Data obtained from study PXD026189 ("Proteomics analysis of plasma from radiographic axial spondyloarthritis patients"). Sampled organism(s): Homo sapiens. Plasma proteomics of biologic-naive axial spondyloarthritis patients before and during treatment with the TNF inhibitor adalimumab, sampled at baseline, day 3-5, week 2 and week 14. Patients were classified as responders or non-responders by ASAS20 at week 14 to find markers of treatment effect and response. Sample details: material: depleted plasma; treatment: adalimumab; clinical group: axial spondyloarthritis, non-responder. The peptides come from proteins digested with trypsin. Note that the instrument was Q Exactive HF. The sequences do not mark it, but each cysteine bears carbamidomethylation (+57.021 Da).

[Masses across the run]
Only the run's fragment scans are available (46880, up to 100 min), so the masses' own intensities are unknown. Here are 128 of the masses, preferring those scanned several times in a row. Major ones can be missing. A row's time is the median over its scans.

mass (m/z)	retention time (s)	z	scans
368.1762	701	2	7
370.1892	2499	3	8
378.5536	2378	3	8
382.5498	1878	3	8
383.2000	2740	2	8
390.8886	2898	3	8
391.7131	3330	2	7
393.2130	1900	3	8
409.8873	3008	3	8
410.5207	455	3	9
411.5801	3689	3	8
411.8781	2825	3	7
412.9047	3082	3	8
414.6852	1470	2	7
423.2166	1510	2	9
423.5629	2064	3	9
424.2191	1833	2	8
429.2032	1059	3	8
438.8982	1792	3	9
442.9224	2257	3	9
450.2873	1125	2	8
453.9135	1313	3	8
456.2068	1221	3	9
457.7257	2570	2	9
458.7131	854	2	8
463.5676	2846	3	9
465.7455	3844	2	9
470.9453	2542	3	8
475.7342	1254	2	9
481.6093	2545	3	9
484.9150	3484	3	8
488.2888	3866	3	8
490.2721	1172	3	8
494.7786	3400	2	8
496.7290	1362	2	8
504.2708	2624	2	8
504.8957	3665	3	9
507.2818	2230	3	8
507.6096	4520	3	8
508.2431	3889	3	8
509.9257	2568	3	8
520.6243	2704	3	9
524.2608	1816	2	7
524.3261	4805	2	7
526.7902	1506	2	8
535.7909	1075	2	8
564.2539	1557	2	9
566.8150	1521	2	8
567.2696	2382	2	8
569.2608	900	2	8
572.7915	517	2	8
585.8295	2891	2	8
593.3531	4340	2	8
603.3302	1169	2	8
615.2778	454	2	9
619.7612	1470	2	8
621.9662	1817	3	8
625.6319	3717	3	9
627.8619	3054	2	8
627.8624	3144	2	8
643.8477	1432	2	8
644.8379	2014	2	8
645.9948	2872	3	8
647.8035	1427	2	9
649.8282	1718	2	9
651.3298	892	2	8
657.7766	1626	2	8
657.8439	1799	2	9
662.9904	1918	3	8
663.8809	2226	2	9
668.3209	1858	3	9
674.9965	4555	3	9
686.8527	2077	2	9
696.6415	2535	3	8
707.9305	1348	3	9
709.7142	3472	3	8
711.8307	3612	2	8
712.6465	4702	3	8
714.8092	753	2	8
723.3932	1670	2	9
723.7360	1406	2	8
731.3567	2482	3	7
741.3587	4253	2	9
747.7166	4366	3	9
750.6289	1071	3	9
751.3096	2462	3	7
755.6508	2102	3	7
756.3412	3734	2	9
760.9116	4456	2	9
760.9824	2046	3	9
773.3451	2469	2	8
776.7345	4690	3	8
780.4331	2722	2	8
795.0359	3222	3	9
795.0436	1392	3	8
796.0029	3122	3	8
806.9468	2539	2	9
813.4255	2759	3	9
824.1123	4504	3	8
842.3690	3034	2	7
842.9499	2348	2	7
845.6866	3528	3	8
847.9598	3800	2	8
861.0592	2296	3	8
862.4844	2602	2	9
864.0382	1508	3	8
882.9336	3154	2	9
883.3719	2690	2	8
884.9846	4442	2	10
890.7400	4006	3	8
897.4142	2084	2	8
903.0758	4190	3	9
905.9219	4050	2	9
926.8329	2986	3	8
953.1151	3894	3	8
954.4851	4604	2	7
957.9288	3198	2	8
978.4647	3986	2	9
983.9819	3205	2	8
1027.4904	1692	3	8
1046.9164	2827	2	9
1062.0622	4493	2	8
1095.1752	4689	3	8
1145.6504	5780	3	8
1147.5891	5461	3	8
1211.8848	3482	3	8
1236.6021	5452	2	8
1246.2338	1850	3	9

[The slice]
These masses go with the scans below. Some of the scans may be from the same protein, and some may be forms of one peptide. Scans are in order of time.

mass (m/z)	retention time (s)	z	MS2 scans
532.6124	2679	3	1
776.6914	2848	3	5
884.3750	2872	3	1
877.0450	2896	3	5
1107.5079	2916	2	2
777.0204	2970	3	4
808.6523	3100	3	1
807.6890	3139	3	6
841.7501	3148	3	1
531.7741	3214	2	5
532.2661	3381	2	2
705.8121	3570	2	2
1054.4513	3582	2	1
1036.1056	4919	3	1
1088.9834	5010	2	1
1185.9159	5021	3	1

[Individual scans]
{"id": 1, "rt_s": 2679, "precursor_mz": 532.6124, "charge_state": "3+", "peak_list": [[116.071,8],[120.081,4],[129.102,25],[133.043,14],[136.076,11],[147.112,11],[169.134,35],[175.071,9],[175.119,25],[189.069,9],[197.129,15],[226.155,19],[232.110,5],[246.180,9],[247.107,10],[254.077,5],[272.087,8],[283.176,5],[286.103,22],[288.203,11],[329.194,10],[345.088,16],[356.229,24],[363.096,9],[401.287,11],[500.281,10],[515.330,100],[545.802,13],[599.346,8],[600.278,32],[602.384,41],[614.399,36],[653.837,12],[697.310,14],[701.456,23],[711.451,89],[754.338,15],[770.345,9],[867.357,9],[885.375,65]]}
Proposed sequence: MGPKGEP[Oxidation]GDPVNLLR, 70%; else M[Oxidation]GPKGEPGDPVNLLR, 25%
Explained peaks (best match): 169.134 [PV-CO internal] | 175.119 [y1] | 189.069 [b2] | 197.129 [PV internal] | 226.155 [PK internal] | 283.176 [GPK internal] | 286.103 [P[Oxidation]GD internal] | 288.203 [y2] | 356.229 [y6++] | 401.287 [y3] | 515.330 [y4] | 600.278 [b6] | 614.399 [y5] | 711.451 [y6] | 770.345 [b8] | 867.357 [b9-H2O] | 885.375 [b9]

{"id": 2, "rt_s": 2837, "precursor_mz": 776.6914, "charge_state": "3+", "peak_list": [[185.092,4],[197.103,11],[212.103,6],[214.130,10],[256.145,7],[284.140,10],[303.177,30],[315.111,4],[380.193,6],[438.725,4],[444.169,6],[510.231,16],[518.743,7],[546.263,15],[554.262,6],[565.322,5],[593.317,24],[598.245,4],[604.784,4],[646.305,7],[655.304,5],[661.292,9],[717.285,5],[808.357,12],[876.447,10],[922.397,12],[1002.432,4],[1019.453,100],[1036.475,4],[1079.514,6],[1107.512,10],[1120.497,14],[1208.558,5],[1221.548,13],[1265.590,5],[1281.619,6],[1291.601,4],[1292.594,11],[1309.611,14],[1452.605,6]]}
Proposed sequence: GRPGPQPWCATTPNFDQDQR, 99%
Explained peaks: 197.103 [b2-NH3] | 212.103 [PN internal] | 214.130 [b2] | 256.145 [PW-CO internal] | 284.140 [PW internal] | 303.177 [y2] | 380.193 [PGPQ internal] | 438.725 [b8++] | 444.169 [PWC internal] | 510.231 [y8++] | 518.743 [b9++] | 546.263 [y4] | 554.262 [b10++] | 565.322 [a6] | 593.317 [b6] | 604.784 [b11++] | 646.305 [b12-H2O++] | 655.304 [b12++] | 661.292 [y5] | 717.285 [PNFDQD internal] | 808.357 [y6] | 876.447 [b8] | 922.397 [y7] | 1002.432 [y8-NH3] | 1019.453 [y8] | 1036.475 [b9] | 1079.514 [a10] | 1107.512 [b10] | 1120.497 [y9] | 1208.558 [b11] | 1221.548 [y10] | 1281.619 [a12] | 1291.601 [b12-H2O] | 1292.594 [y11] | 1309.611 [b12] | 1452.605 [y12]

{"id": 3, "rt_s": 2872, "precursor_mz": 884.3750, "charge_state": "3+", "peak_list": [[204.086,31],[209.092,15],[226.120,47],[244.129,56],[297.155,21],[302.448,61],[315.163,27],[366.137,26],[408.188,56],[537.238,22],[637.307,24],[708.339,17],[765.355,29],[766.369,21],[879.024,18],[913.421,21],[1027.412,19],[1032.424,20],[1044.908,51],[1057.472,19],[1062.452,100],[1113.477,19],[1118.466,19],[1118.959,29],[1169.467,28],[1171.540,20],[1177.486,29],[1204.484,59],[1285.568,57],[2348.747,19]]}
Proposed sequence: DKATFGCHDGYSLDGPEEIECTK and a sodium ion in place of a proton (+21.982 Da), position not fixed by the fragments, 40%
Explained peaks: 226.120 [b2-H2O] | 244.129 [b2] | 297.155 [b3-H2O] | 315.163 [b3] | 408.188 [y3] | 537.238 [y4] | 1044.908 [y18++] | 1062.452 [y9] | 1113.477 [b20-H2O++] | 1118.466 [y19++] | 1118.959 [y19++ isotope] | 1177.486 [y10] | 1204.484 [y21++]

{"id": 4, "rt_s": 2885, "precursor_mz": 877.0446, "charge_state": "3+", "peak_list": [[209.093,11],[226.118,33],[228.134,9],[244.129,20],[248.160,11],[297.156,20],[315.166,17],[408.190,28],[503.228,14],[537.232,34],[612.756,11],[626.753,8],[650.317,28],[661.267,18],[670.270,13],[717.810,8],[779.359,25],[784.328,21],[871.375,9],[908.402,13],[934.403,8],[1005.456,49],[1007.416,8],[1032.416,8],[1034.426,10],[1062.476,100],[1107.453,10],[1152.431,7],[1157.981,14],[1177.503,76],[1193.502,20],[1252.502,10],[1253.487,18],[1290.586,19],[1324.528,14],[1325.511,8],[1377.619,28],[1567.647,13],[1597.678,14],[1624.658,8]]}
Proposed sequence: DKATFGCHDGYSLDGPEEIECTK, 99%
Explained peaks: 226.118 [b2-H2O] | 244.129 [b2] | 248.160 [y2] | 297.156 [b3-H2O] | 315.166 [b3] | 408.190 [y3] | 503.228 [y8++] | 537.232 [y4] | 626.753 [b11++] | 650.317 [y5] | 661.267 [b12-H2O++] | 670.270 [b12++] | 717.810 [b13-H2O++] | 779.359 [y6] | 784.328 [b14++] | 871.375 [p-NH3+++] | 908.402 [y7] | 1005.456 [y8] | 1032.416 [b9] | 1062.476 [y9] | 1107.453 [y19++] | 1157.981 [y20++] | 1177.503 [y10] | 1193.502 [y21++] | 1252.502 [b11] | 1290.586 [y11] | 1377.619 [y12] | 1567.647 [b14] | 1624.658 [b15]

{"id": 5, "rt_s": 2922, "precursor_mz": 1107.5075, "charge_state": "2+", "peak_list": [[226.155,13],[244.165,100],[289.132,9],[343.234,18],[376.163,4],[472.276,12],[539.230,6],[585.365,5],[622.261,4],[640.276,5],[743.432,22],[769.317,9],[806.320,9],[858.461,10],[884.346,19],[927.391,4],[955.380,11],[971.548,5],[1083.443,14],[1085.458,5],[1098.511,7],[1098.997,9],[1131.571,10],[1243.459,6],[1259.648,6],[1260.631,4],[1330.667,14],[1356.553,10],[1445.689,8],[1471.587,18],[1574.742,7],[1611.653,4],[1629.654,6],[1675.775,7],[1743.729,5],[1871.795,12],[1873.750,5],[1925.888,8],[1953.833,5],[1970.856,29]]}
Proposed sequence: KCSYTEDAQCIDGTIEVPK, 99%
Explained peaks: 226.155 [y2-H2O] | 244.165 [y2] | 289.132 [b2] | 343.234 [y3] | 376.163 [b3] | 472.276 [y4] | 539.230 [b4] | 585.365 [y5] | 622.261 [b5-H2O] | 640.276 [b5] | 743.432 [y7] | 769.317 [b6] | 806.320 [b14-H2O++] | 858.461 [y8] | 884.346 [b7] | 927.391 [b16-H2O++] | 955.380 [b8] | 971.548 [y9] | 1083.443 [b9] | 1098.511 [p-H2O++] | 1098.997 [p-NH3++] | 1131.571 [y10] | 1243.459 [b10] | 1259.648 [y11] | 1330.667 [y12] | 1356.553 [b11] | 1445.689 [y13] | 1471.587 [b12] | 1574.742 [y14] | 1611.653 [b14-H2O] | 1629.654 [b14] | 1675.775 [y15] | 1871.795 [b16] | 1925.888 [y17] | 1953.833 [b17-NH3] | 1970.856 [b17]

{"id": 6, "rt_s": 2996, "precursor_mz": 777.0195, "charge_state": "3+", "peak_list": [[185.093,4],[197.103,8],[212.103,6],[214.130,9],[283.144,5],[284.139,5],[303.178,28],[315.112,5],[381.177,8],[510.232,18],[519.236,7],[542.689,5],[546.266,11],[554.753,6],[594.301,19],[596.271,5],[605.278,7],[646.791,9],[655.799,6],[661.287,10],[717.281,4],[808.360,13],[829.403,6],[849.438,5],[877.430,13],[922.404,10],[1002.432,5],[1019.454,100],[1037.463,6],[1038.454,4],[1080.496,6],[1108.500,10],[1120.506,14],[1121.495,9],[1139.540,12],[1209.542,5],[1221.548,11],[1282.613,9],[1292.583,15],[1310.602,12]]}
Against scan 2, the neutral mass is about 0.98 Da heavier. The peaks in common include scan 2's y5, y6, y7, y8, y8++, y9, y10 and y11. Moved by the same mass, divided by the ion's charge: that scan's b6 to 594.301, b8 to 877.430, b9 to 1037.463, b9++ to 519.236, b10 to 1108.500.
Proposed sequence: GRPGPQ[Deamidated]PWCATTPNFDQDQR, 90%
Explained peaks: 197.103 [b2-NH3] | 212.103 [PN internal] | 214.130 [b2] | 284.139 [PW internal] | 303.178 [y2] | 381.177 [PGPQ[Deamidated] internal] | 510.232 [y8++] | 519.236 [b9++] | 546.266 [y4] | 554.753 [b10++] | 594.301 [b6] | 596.271 [b11-H2O++] | 605.278 [b11++] | 646.791 [y11++] | 655.799 [b12++] | 661.287 [y5] | 717.281 [PNFDQD internal] | 808.360 [y6] | 849.438 [a8] | 877.430 [b8] | 922.404 [y7] | 1002.432 [y8-NH3] | 1019.454 [y8] | 1037.463 [b9] | 1108.500 [b10] | 1120.506 [y9] | 1209.542 [b11] | 1221.548 [y10] | 1292.583 [y11] | 1310.602 [b12]

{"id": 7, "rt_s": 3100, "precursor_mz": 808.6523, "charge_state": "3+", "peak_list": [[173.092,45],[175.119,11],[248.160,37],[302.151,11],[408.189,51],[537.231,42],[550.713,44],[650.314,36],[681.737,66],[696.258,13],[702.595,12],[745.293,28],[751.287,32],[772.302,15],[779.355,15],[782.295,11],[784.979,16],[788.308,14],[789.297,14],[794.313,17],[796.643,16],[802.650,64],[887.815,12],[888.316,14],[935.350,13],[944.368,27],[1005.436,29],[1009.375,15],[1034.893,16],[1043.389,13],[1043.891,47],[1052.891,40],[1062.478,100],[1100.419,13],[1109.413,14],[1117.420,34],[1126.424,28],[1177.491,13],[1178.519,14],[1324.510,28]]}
Against scan 4, the neutral mass is about 205.18 Da lighter. Shared peaks include that scan's y2, y3, y4, y5 and y6.
Proposed sequence: ATFGCHDGYSLDGPEEIECTK and a calcium ion in place of two protons (+37.947 Da), position not fixed by the fragments, 90%
Explained peaks: 173.092 [b2] | 248.160 [y2] | 302.151 [b3-H2O] | 408.189 [y3] | 537.231 [y4] | 550.713 [y9++] | 650.314 [y5] | 751.287 [y19+++] | 779.355 [y6] | 789.297 [b7] | 802.650 [p-H2O+++] | 887.815 [b16++] | 888.316 [b16++ isotope] | 935.350 [b17-H2O++] | 1009.375 [b9] | 1043.389 [y8] | 1043.891 [y18-H2O++] | 1052.891 [y18++] | 1100.419 [y9] | 1117.420 [y19-H2O++] | 1126.424 [y19++] | 1324.510 [b12]

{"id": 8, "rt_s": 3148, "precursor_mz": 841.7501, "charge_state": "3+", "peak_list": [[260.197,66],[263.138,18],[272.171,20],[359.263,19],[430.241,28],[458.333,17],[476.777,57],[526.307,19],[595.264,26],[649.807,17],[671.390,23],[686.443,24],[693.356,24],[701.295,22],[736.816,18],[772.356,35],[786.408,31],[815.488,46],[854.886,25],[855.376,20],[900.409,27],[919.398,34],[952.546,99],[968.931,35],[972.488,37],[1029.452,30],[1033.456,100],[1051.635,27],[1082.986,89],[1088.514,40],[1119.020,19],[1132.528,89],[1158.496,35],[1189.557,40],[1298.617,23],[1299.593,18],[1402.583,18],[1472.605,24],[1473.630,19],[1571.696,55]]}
Proposed sequence: VGDRNTEQEEGGEAVHEVEVVIK, 99%
Explained peaks: 260.197 [y2] | 359.263 [y3] | 458.333 [y4] | 476.777 [y8++] | 526.307 [y9++] | 686.443 [y6] | 701.295 [b13++] | 736.816 [b14++] | 772.356 [b7] | 815.488 [y7] | 854.886 [b16++] | 900.409 [b8] | 919.398 [b17++] | 952.546 [y8] | 968.931 [b18++] | 1029.452 [b9] | 1033.456 [b19++] | 1082.986 [b20++] | 1132.528 [b21++] | 1158.496 [b10] | 1472.605 [b14] | 1571.696 [b15]

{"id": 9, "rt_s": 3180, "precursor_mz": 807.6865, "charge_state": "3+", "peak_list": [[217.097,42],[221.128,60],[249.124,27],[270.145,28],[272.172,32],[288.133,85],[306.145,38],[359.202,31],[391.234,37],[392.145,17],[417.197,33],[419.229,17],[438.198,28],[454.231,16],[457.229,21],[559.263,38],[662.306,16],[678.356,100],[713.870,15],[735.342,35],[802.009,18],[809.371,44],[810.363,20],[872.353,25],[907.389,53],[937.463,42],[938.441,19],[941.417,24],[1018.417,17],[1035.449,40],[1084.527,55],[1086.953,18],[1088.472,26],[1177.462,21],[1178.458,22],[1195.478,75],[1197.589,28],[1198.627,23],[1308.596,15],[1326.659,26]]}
Proposed sequence: unassigned

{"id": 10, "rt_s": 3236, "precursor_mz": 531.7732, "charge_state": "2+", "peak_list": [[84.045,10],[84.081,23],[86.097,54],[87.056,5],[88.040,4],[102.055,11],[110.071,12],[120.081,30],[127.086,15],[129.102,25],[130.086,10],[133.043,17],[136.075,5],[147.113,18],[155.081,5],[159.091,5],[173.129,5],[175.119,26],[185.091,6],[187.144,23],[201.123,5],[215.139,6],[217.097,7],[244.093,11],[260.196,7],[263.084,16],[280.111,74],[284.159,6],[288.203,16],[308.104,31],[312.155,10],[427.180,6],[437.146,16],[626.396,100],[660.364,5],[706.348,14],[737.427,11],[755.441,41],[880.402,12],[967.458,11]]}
Proposed sequence: CFEPQLLR, 98%
Explained peaks: 84.045 [E-H2O immonium] | 86.097 [L/I immonium] | 102.055 [E immonium] | 120.081 [F immonium] | 133.043 [a1] | 175.119 [y1] | 280.111 [a2] | 288.203 [y2] | 308.104 [b2] | 437.146 [b3] | 626.396 [y5] | 737.427 [y6-H2O] | 755.441 [y6]

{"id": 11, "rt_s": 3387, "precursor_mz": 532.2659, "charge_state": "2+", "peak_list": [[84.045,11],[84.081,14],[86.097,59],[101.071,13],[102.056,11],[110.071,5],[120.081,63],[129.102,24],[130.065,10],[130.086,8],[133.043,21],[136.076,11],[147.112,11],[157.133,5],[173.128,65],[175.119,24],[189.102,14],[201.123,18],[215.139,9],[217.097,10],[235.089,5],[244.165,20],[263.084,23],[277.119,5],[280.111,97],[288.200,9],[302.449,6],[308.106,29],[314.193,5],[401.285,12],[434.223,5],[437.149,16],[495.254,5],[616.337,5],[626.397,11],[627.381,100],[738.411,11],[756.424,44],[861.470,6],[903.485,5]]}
Against scan 10, the neutral mass is about 0.99 Da heavier. Shared peaks include that scan's b2, b3, y1 and y2. Shifted by that mass: scan 10's y5 to 627.381, y6 to 756.424.
Proposed sequence: CFEPQ[Deamidated]LLR, 98%
Explained peaks: 84.045 [E-H2O immonium] | 86.097 [L/I immonium] | 102.056 [E immonium] | 120.081 [F immonium] | 133.043 [a1] | 175.119 [y1] | 277.119 [FE internal] | 280.111 [a2] | 288.200 [y2] | 308.106 [b2] | 314.193 [y5++] | 401.285 [y3] | 437.149 [b3] | 627.381 [y5] | 738.411 [y6-H2O] | 756.424 [y6] | 903.485 [y7]

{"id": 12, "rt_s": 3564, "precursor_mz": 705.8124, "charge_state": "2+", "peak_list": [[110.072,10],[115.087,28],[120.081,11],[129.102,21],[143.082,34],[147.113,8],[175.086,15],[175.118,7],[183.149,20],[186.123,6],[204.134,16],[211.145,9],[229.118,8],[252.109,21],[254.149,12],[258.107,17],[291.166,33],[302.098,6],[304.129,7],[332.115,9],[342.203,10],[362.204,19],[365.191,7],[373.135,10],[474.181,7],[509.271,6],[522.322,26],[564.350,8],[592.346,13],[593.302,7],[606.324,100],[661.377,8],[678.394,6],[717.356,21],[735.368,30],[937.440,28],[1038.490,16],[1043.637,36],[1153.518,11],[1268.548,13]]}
Proposed sequence: AADDTW[Oxidation]EPFASGK, 90%
Explained peaks: 115.087 [a2] | 120.081 [F immonium] | 129.102 [y1-H2O] | 143.082 [b2] | 147.113 [y1] | 186.123 [y2-H2O] | 204.134 [y2] | 258.107 [b3] | 291.166 [y3] | 302.098 [ADD internal] | 304.129 [TW[Oxidation] internal] | 362.204 [y4] | 373.135 [b4] | 474.181 [b5] | 509.271 [y5] | 606.324 [y6] | 717.356 [y7-H2O] | 735.368 [y7] | 937.440 [y8] | 1038.490 [y9] | 1153.518 [y10] | 1268.548 [y11]

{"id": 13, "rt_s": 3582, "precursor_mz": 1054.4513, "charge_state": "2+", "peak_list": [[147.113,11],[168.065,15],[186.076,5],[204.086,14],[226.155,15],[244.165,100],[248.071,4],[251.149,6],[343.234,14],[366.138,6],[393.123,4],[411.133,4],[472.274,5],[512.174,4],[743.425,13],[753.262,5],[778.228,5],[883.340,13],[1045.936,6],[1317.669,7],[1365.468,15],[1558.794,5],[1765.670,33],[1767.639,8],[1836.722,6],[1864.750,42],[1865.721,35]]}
Relative to scan 5, this peptide measures about 106.11 Da lighter. The peaks in common include scan 5's y2, y3, y4 and y7. Shifted by that mass: scan 5's b7 to 778.228 (b6 here), b12 to 1365.468 (b11 here), b16 to 1765.670 (b15 here), b17 to 1864.750 (b16 here).
Proposed sequence: CSYTEDAQCIDGTIEVPK with a sodium ion in place of a proton (+21.982 Da); the site is not settled, 90%
Explained peaks: 147.113 [y1] | 226.155 [y2-H2O] | 244.165 [y2] | 248.071 [b2] | 343.234 [y3] | 393.123 [b3-H2O] | 411.133 [b3] | 472.274 [y4] | 512.174 [b4] | 743.425 [y7] | 778.228 [b6] | 1045.936 [p-NH3++] | 1365.468 [b11] | 1765.670 [b15] | 1864.750 [b16]

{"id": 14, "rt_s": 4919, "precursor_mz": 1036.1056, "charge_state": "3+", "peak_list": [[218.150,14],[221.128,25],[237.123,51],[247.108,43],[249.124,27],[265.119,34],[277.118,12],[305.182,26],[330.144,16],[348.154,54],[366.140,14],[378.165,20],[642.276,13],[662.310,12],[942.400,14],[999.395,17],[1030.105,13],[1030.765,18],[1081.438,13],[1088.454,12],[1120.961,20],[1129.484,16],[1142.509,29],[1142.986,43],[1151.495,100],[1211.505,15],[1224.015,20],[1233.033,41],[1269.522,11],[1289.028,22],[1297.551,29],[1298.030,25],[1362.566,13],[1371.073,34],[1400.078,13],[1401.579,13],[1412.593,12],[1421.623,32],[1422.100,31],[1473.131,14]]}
Proposed sequence: no reliable match

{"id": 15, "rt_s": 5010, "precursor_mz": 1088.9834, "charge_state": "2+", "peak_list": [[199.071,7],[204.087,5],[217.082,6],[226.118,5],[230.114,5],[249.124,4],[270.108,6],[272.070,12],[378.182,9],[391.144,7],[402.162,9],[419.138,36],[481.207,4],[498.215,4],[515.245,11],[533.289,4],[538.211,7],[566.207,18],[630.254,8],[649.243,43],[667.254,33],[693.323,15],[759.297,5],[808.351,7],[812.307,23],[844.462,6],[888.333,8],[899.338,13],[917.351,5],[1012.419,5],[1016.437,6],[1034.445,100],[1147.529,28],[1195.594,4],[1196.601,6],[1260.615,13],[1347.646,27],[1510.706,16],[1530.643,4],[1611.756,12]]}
Proposed sequence: CQ[Ammonia-loss]FFTYSLLPEDCKEEK, 75%
Explained peaks: 249.124 [FT internal] | 272.070 [b2] | 391.144 [a3] | 419.138 [b3] | 533.289 [y4] | 538.211 [a4] | 566.207 [b4] | 630.254 [PEDCK internal] | 649.243 [b5-H2O] | 667.254 [b5] | 693.323 [y5] | 759.297 [PEDCKE internal] | 808.351 [y6] | 812.307 [b6-H2O] | 899.338 [b7-H2O] | 917.351 [b7] | 1012.419 [b8-H2O] | 1016.437 [y8-H2O] | 1034.445 [y8] | 1147.529 [y9] | 1260.615 [y10] | 1347.646 [y11] | 1510.706 [y12] | 1611.756 [y13]

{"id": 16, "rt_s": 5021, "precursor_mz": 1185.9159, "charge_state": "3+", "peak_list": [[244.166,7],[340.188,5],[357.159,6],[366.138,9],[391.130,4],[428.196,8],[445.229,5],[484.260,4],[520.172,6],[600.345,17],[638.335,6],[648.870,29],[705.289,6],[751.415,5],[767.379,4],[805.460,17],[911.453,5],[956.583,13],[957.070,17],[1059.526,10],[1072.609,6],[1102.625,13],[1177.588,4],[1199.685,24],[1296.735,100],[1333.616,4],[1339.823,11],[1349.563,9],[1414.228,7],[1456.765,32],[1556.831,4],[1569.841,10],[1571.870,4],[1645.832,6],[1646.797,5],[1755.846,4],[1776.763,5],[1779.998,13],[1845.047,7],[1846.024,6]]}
Proposed sequence: CTEEGKW[Dioxidation]SPELPVCAPIICPPPSIPTFATLR, 35%
Explained peaks: 340.188 [PEL internal] | 357.159 [PVC internal] | 391.130 [b3] | 428.196 [PVCA internal] | 484.260 [PIIC internal] | 520.172 [b4] | 600.345 [y11++] | 638.335 [PVCAPI internal] | 648.870 [y12++] | 705.289 [b6] | 805.460 [y7] | 1102.625 [y10] | 1199.685 [y11] | 1296.735 [y12] | 1349.563 [b11] | 1456.765 [y13] | 1569.841 [y14] | 1776.763 [b15] | 1779.998 [y16]

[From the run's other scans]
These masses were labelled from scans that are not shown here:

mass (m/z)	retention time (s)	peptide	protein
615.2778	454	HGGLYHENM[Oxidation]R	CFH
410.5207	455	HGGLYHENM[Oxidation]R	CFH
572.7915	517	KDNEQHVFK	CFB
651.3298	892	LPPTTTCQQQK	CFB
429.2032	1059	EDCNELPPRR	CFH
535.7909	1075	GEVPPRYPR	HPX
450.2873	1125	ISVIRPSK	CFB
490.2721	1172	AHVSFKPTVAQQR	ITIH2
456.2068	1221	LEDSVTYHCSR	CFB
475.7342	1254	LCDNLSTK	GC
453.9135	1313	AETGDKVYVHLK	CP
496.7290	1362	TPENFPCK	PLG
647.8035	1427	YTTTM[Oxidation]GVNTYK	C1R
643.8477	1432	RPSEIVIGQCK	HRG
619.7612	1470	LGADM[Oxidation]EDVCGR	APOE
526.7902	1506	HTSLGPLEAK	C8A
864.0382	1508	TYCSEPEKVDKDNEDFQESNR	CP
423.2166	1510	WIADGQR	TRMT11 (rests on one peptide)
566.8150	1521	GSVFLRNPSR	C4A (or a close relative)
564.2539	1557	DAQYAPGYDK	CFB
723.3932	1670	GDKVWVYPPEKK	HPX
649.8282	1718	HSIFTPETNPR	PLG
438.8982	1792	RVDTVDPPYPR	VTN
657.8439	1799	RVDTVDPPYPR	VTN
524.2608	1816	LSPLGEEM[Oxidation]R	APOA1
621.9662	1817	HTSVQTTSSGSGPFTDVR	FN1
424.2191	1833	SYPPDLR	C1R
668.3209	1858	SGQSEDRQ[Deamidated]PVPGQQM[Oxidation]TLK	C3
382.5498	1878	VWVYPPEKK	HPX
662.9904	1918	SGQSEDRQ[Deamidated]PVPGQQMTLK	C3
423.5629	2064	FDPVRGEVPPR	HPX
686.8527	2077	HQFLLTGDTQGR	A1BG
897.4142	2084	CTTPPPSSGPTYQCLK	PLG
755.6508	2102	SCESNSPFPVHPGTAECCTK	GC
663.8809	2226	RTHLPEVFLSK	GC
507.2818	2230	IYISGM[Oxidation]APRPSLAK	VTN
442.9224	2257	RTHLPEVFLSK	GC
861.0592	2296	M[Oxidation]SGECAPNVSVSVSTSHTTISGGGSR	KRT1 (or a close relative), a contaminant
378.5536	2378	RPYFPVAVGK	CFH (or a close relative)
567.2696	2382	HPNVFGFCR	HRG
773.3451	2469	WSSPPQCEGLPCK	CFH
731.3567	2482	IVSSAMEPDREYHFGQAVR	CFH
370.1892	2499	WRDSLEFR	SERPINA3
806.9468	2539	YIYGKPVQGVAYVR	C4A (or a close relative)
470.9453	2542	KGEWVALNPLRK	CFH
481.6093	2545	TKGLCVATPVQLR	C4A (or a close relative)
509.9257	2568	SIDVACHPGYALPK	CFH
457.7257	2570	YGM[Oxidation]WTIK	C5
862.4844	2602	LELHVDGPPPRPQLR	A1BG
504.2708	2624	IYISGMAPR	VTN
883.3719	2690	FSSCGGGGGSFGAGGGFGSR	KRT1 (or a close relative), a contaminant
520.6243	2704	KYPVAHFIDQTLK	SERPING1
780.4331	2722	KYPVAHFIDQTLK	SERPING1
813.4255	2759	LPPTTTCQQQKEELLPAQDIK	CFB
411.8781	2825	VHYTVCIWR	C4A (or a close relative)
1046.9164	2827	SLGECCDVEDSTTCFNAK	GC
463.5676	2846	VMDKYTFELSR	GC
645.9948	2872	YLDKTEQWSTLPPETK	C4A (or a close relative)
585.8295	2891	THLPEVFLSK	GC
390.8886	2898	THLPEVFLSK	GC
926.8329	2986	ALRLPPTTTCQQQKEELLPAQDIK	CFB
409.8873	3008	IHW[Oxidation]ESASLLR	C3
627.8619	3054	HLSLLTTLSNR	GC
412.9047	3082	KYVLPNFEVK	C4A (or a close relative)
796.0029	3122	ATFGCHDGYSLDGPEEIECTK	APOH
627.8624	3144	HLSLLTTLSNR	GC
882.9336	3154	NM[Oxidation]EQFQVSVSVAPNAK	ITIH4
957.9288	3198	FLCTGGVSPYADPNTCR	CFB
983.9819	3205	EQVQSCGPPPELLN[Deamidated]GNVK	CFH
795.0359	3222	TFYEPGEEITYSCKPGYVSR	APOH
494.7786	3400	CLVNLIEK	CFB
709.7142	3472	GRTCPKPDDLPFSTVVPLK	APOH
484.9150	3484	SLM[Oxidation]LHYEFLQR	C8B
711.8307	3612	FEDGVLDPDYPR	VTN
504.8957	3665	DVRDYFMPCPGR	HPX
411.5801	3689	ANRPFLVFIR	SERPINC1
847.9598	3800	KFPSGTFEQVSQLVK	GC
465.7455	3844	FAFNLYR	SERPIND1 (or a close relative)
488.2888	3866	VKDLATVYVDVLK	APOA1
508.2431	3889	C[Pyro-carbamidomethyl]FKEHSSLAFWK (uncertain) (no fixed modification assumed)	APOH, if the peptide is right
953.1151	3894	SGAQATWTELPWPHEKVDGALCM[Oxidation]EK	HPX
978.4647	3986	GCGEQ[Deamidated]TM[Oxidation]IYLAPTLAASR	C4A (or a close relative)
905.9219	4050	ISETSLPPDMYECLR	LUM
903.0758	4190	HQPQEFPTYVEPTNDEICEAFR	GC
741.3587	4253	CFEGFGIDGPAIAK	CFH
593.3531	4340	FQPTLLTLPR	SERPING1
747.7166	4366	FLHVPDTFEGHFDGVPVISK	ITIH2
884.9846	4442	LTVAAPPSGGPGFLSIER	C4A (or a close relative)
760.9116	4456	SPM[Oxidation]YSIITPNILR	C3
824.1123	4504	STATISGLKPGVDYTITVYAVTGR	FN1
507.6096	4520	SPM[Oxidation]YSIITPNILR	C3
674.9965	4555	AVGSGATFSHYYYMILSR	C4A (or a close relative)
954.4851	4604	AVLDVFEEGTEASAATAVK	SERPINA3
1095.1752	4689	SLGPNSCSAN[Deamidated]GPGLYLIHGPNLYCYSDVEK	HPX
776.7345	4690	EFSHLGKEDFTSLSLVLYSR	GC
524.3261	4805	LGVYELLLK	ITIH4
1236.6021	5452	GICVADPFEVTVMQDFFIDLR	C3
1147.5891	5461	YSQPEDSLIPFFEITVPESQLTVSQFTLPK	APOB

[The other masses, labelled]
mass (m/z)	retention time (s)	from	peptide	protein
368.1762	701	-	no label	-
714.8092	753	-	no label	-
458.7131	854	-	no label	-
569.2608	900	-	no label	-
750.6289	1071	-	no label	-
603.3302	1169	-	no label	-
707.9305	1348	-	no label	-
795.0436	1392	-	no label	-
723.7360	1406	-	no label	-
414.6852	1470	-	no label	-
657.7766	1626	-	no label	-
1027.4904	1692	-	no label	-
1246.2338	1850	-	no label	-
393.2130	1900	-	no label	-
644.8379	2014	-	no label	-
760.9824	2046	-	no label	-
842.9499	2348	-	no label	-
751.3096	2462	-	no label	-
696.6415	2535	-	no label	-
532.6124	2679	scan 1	MGPKGEP[Oxidation]GDPVNLLR (site uncertain)	FCN3
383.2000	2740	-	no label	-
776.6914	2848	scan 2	GRPGPQPWCATTPNFDQDQR	F12
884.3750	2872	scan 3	DKATFGCHDGYSLDGPEEIECTK + a sodium ion in place of a proton (+21.982 Da) (site open) (only a guess)	APOH, if the peptide is right
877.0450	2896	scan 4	DKATFGCHDGYSLDGPEEIECTK	APOH
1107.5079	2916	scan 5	KCSYTEDAQCIDGTIEVPK	APOH
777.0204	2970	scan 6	GRPGPQ[Deamidated]PWCATTPNFDQDQR	F12
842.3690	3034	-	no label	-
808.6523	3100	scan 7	ATFGCHDGYSLDGPEEIECTK, carrying a calcium ion in place of two protons (+37.947 Da) at an undetermined site	APOH
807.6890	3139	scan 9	no label	-
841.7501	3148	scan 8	VGDRNTEQEEGGEAVHEVEVVIK	F10
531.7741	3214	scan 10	CFEPQLLR	F12
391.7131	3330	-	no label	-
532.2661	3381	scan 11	CFEPQ[Deamidated]LLR	F12
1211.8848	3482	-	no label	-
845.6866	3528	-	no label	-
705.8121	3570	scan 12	AADDTW[Oxidation]EPFASGK	TTR
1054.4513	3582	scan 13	CSYTEDAQCIDGTIEVPK with a sodium ion in place of a proton (+21.982 Da) (unlocalised)	APOH
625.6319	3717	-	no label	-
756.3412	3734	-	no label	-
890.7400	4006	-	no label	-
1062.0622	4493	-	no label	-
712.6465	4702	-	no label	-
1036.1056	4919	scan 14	no label	-
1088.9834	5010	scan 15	CQ[Ammonia-loss]FFTYSLLPEDCKEEK (uncertain)	KLKB1, if the peptide is right
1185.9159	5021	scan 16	CTEEGKW[Dioxidation]SPELPVCAPIICPPPSIPTFATLR (only a guess)	APOH, if the peptide is right
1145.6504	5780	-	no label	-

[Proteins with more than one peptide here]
- Scans 2, 6, 10 and 11: 2 peptides of Coagulation factor XII (F12, P00748). These scans cover residues 65-84 and 135-142 of its 615 residues.
- Scans 4, 5, 7 and 13: 4 peptides of Beta-2-glycoprotein 1 (APOH, P02749). These scans cover residues 228-250 and 306-324 of its 345 residues. Scans 3 and 16 may belong here too.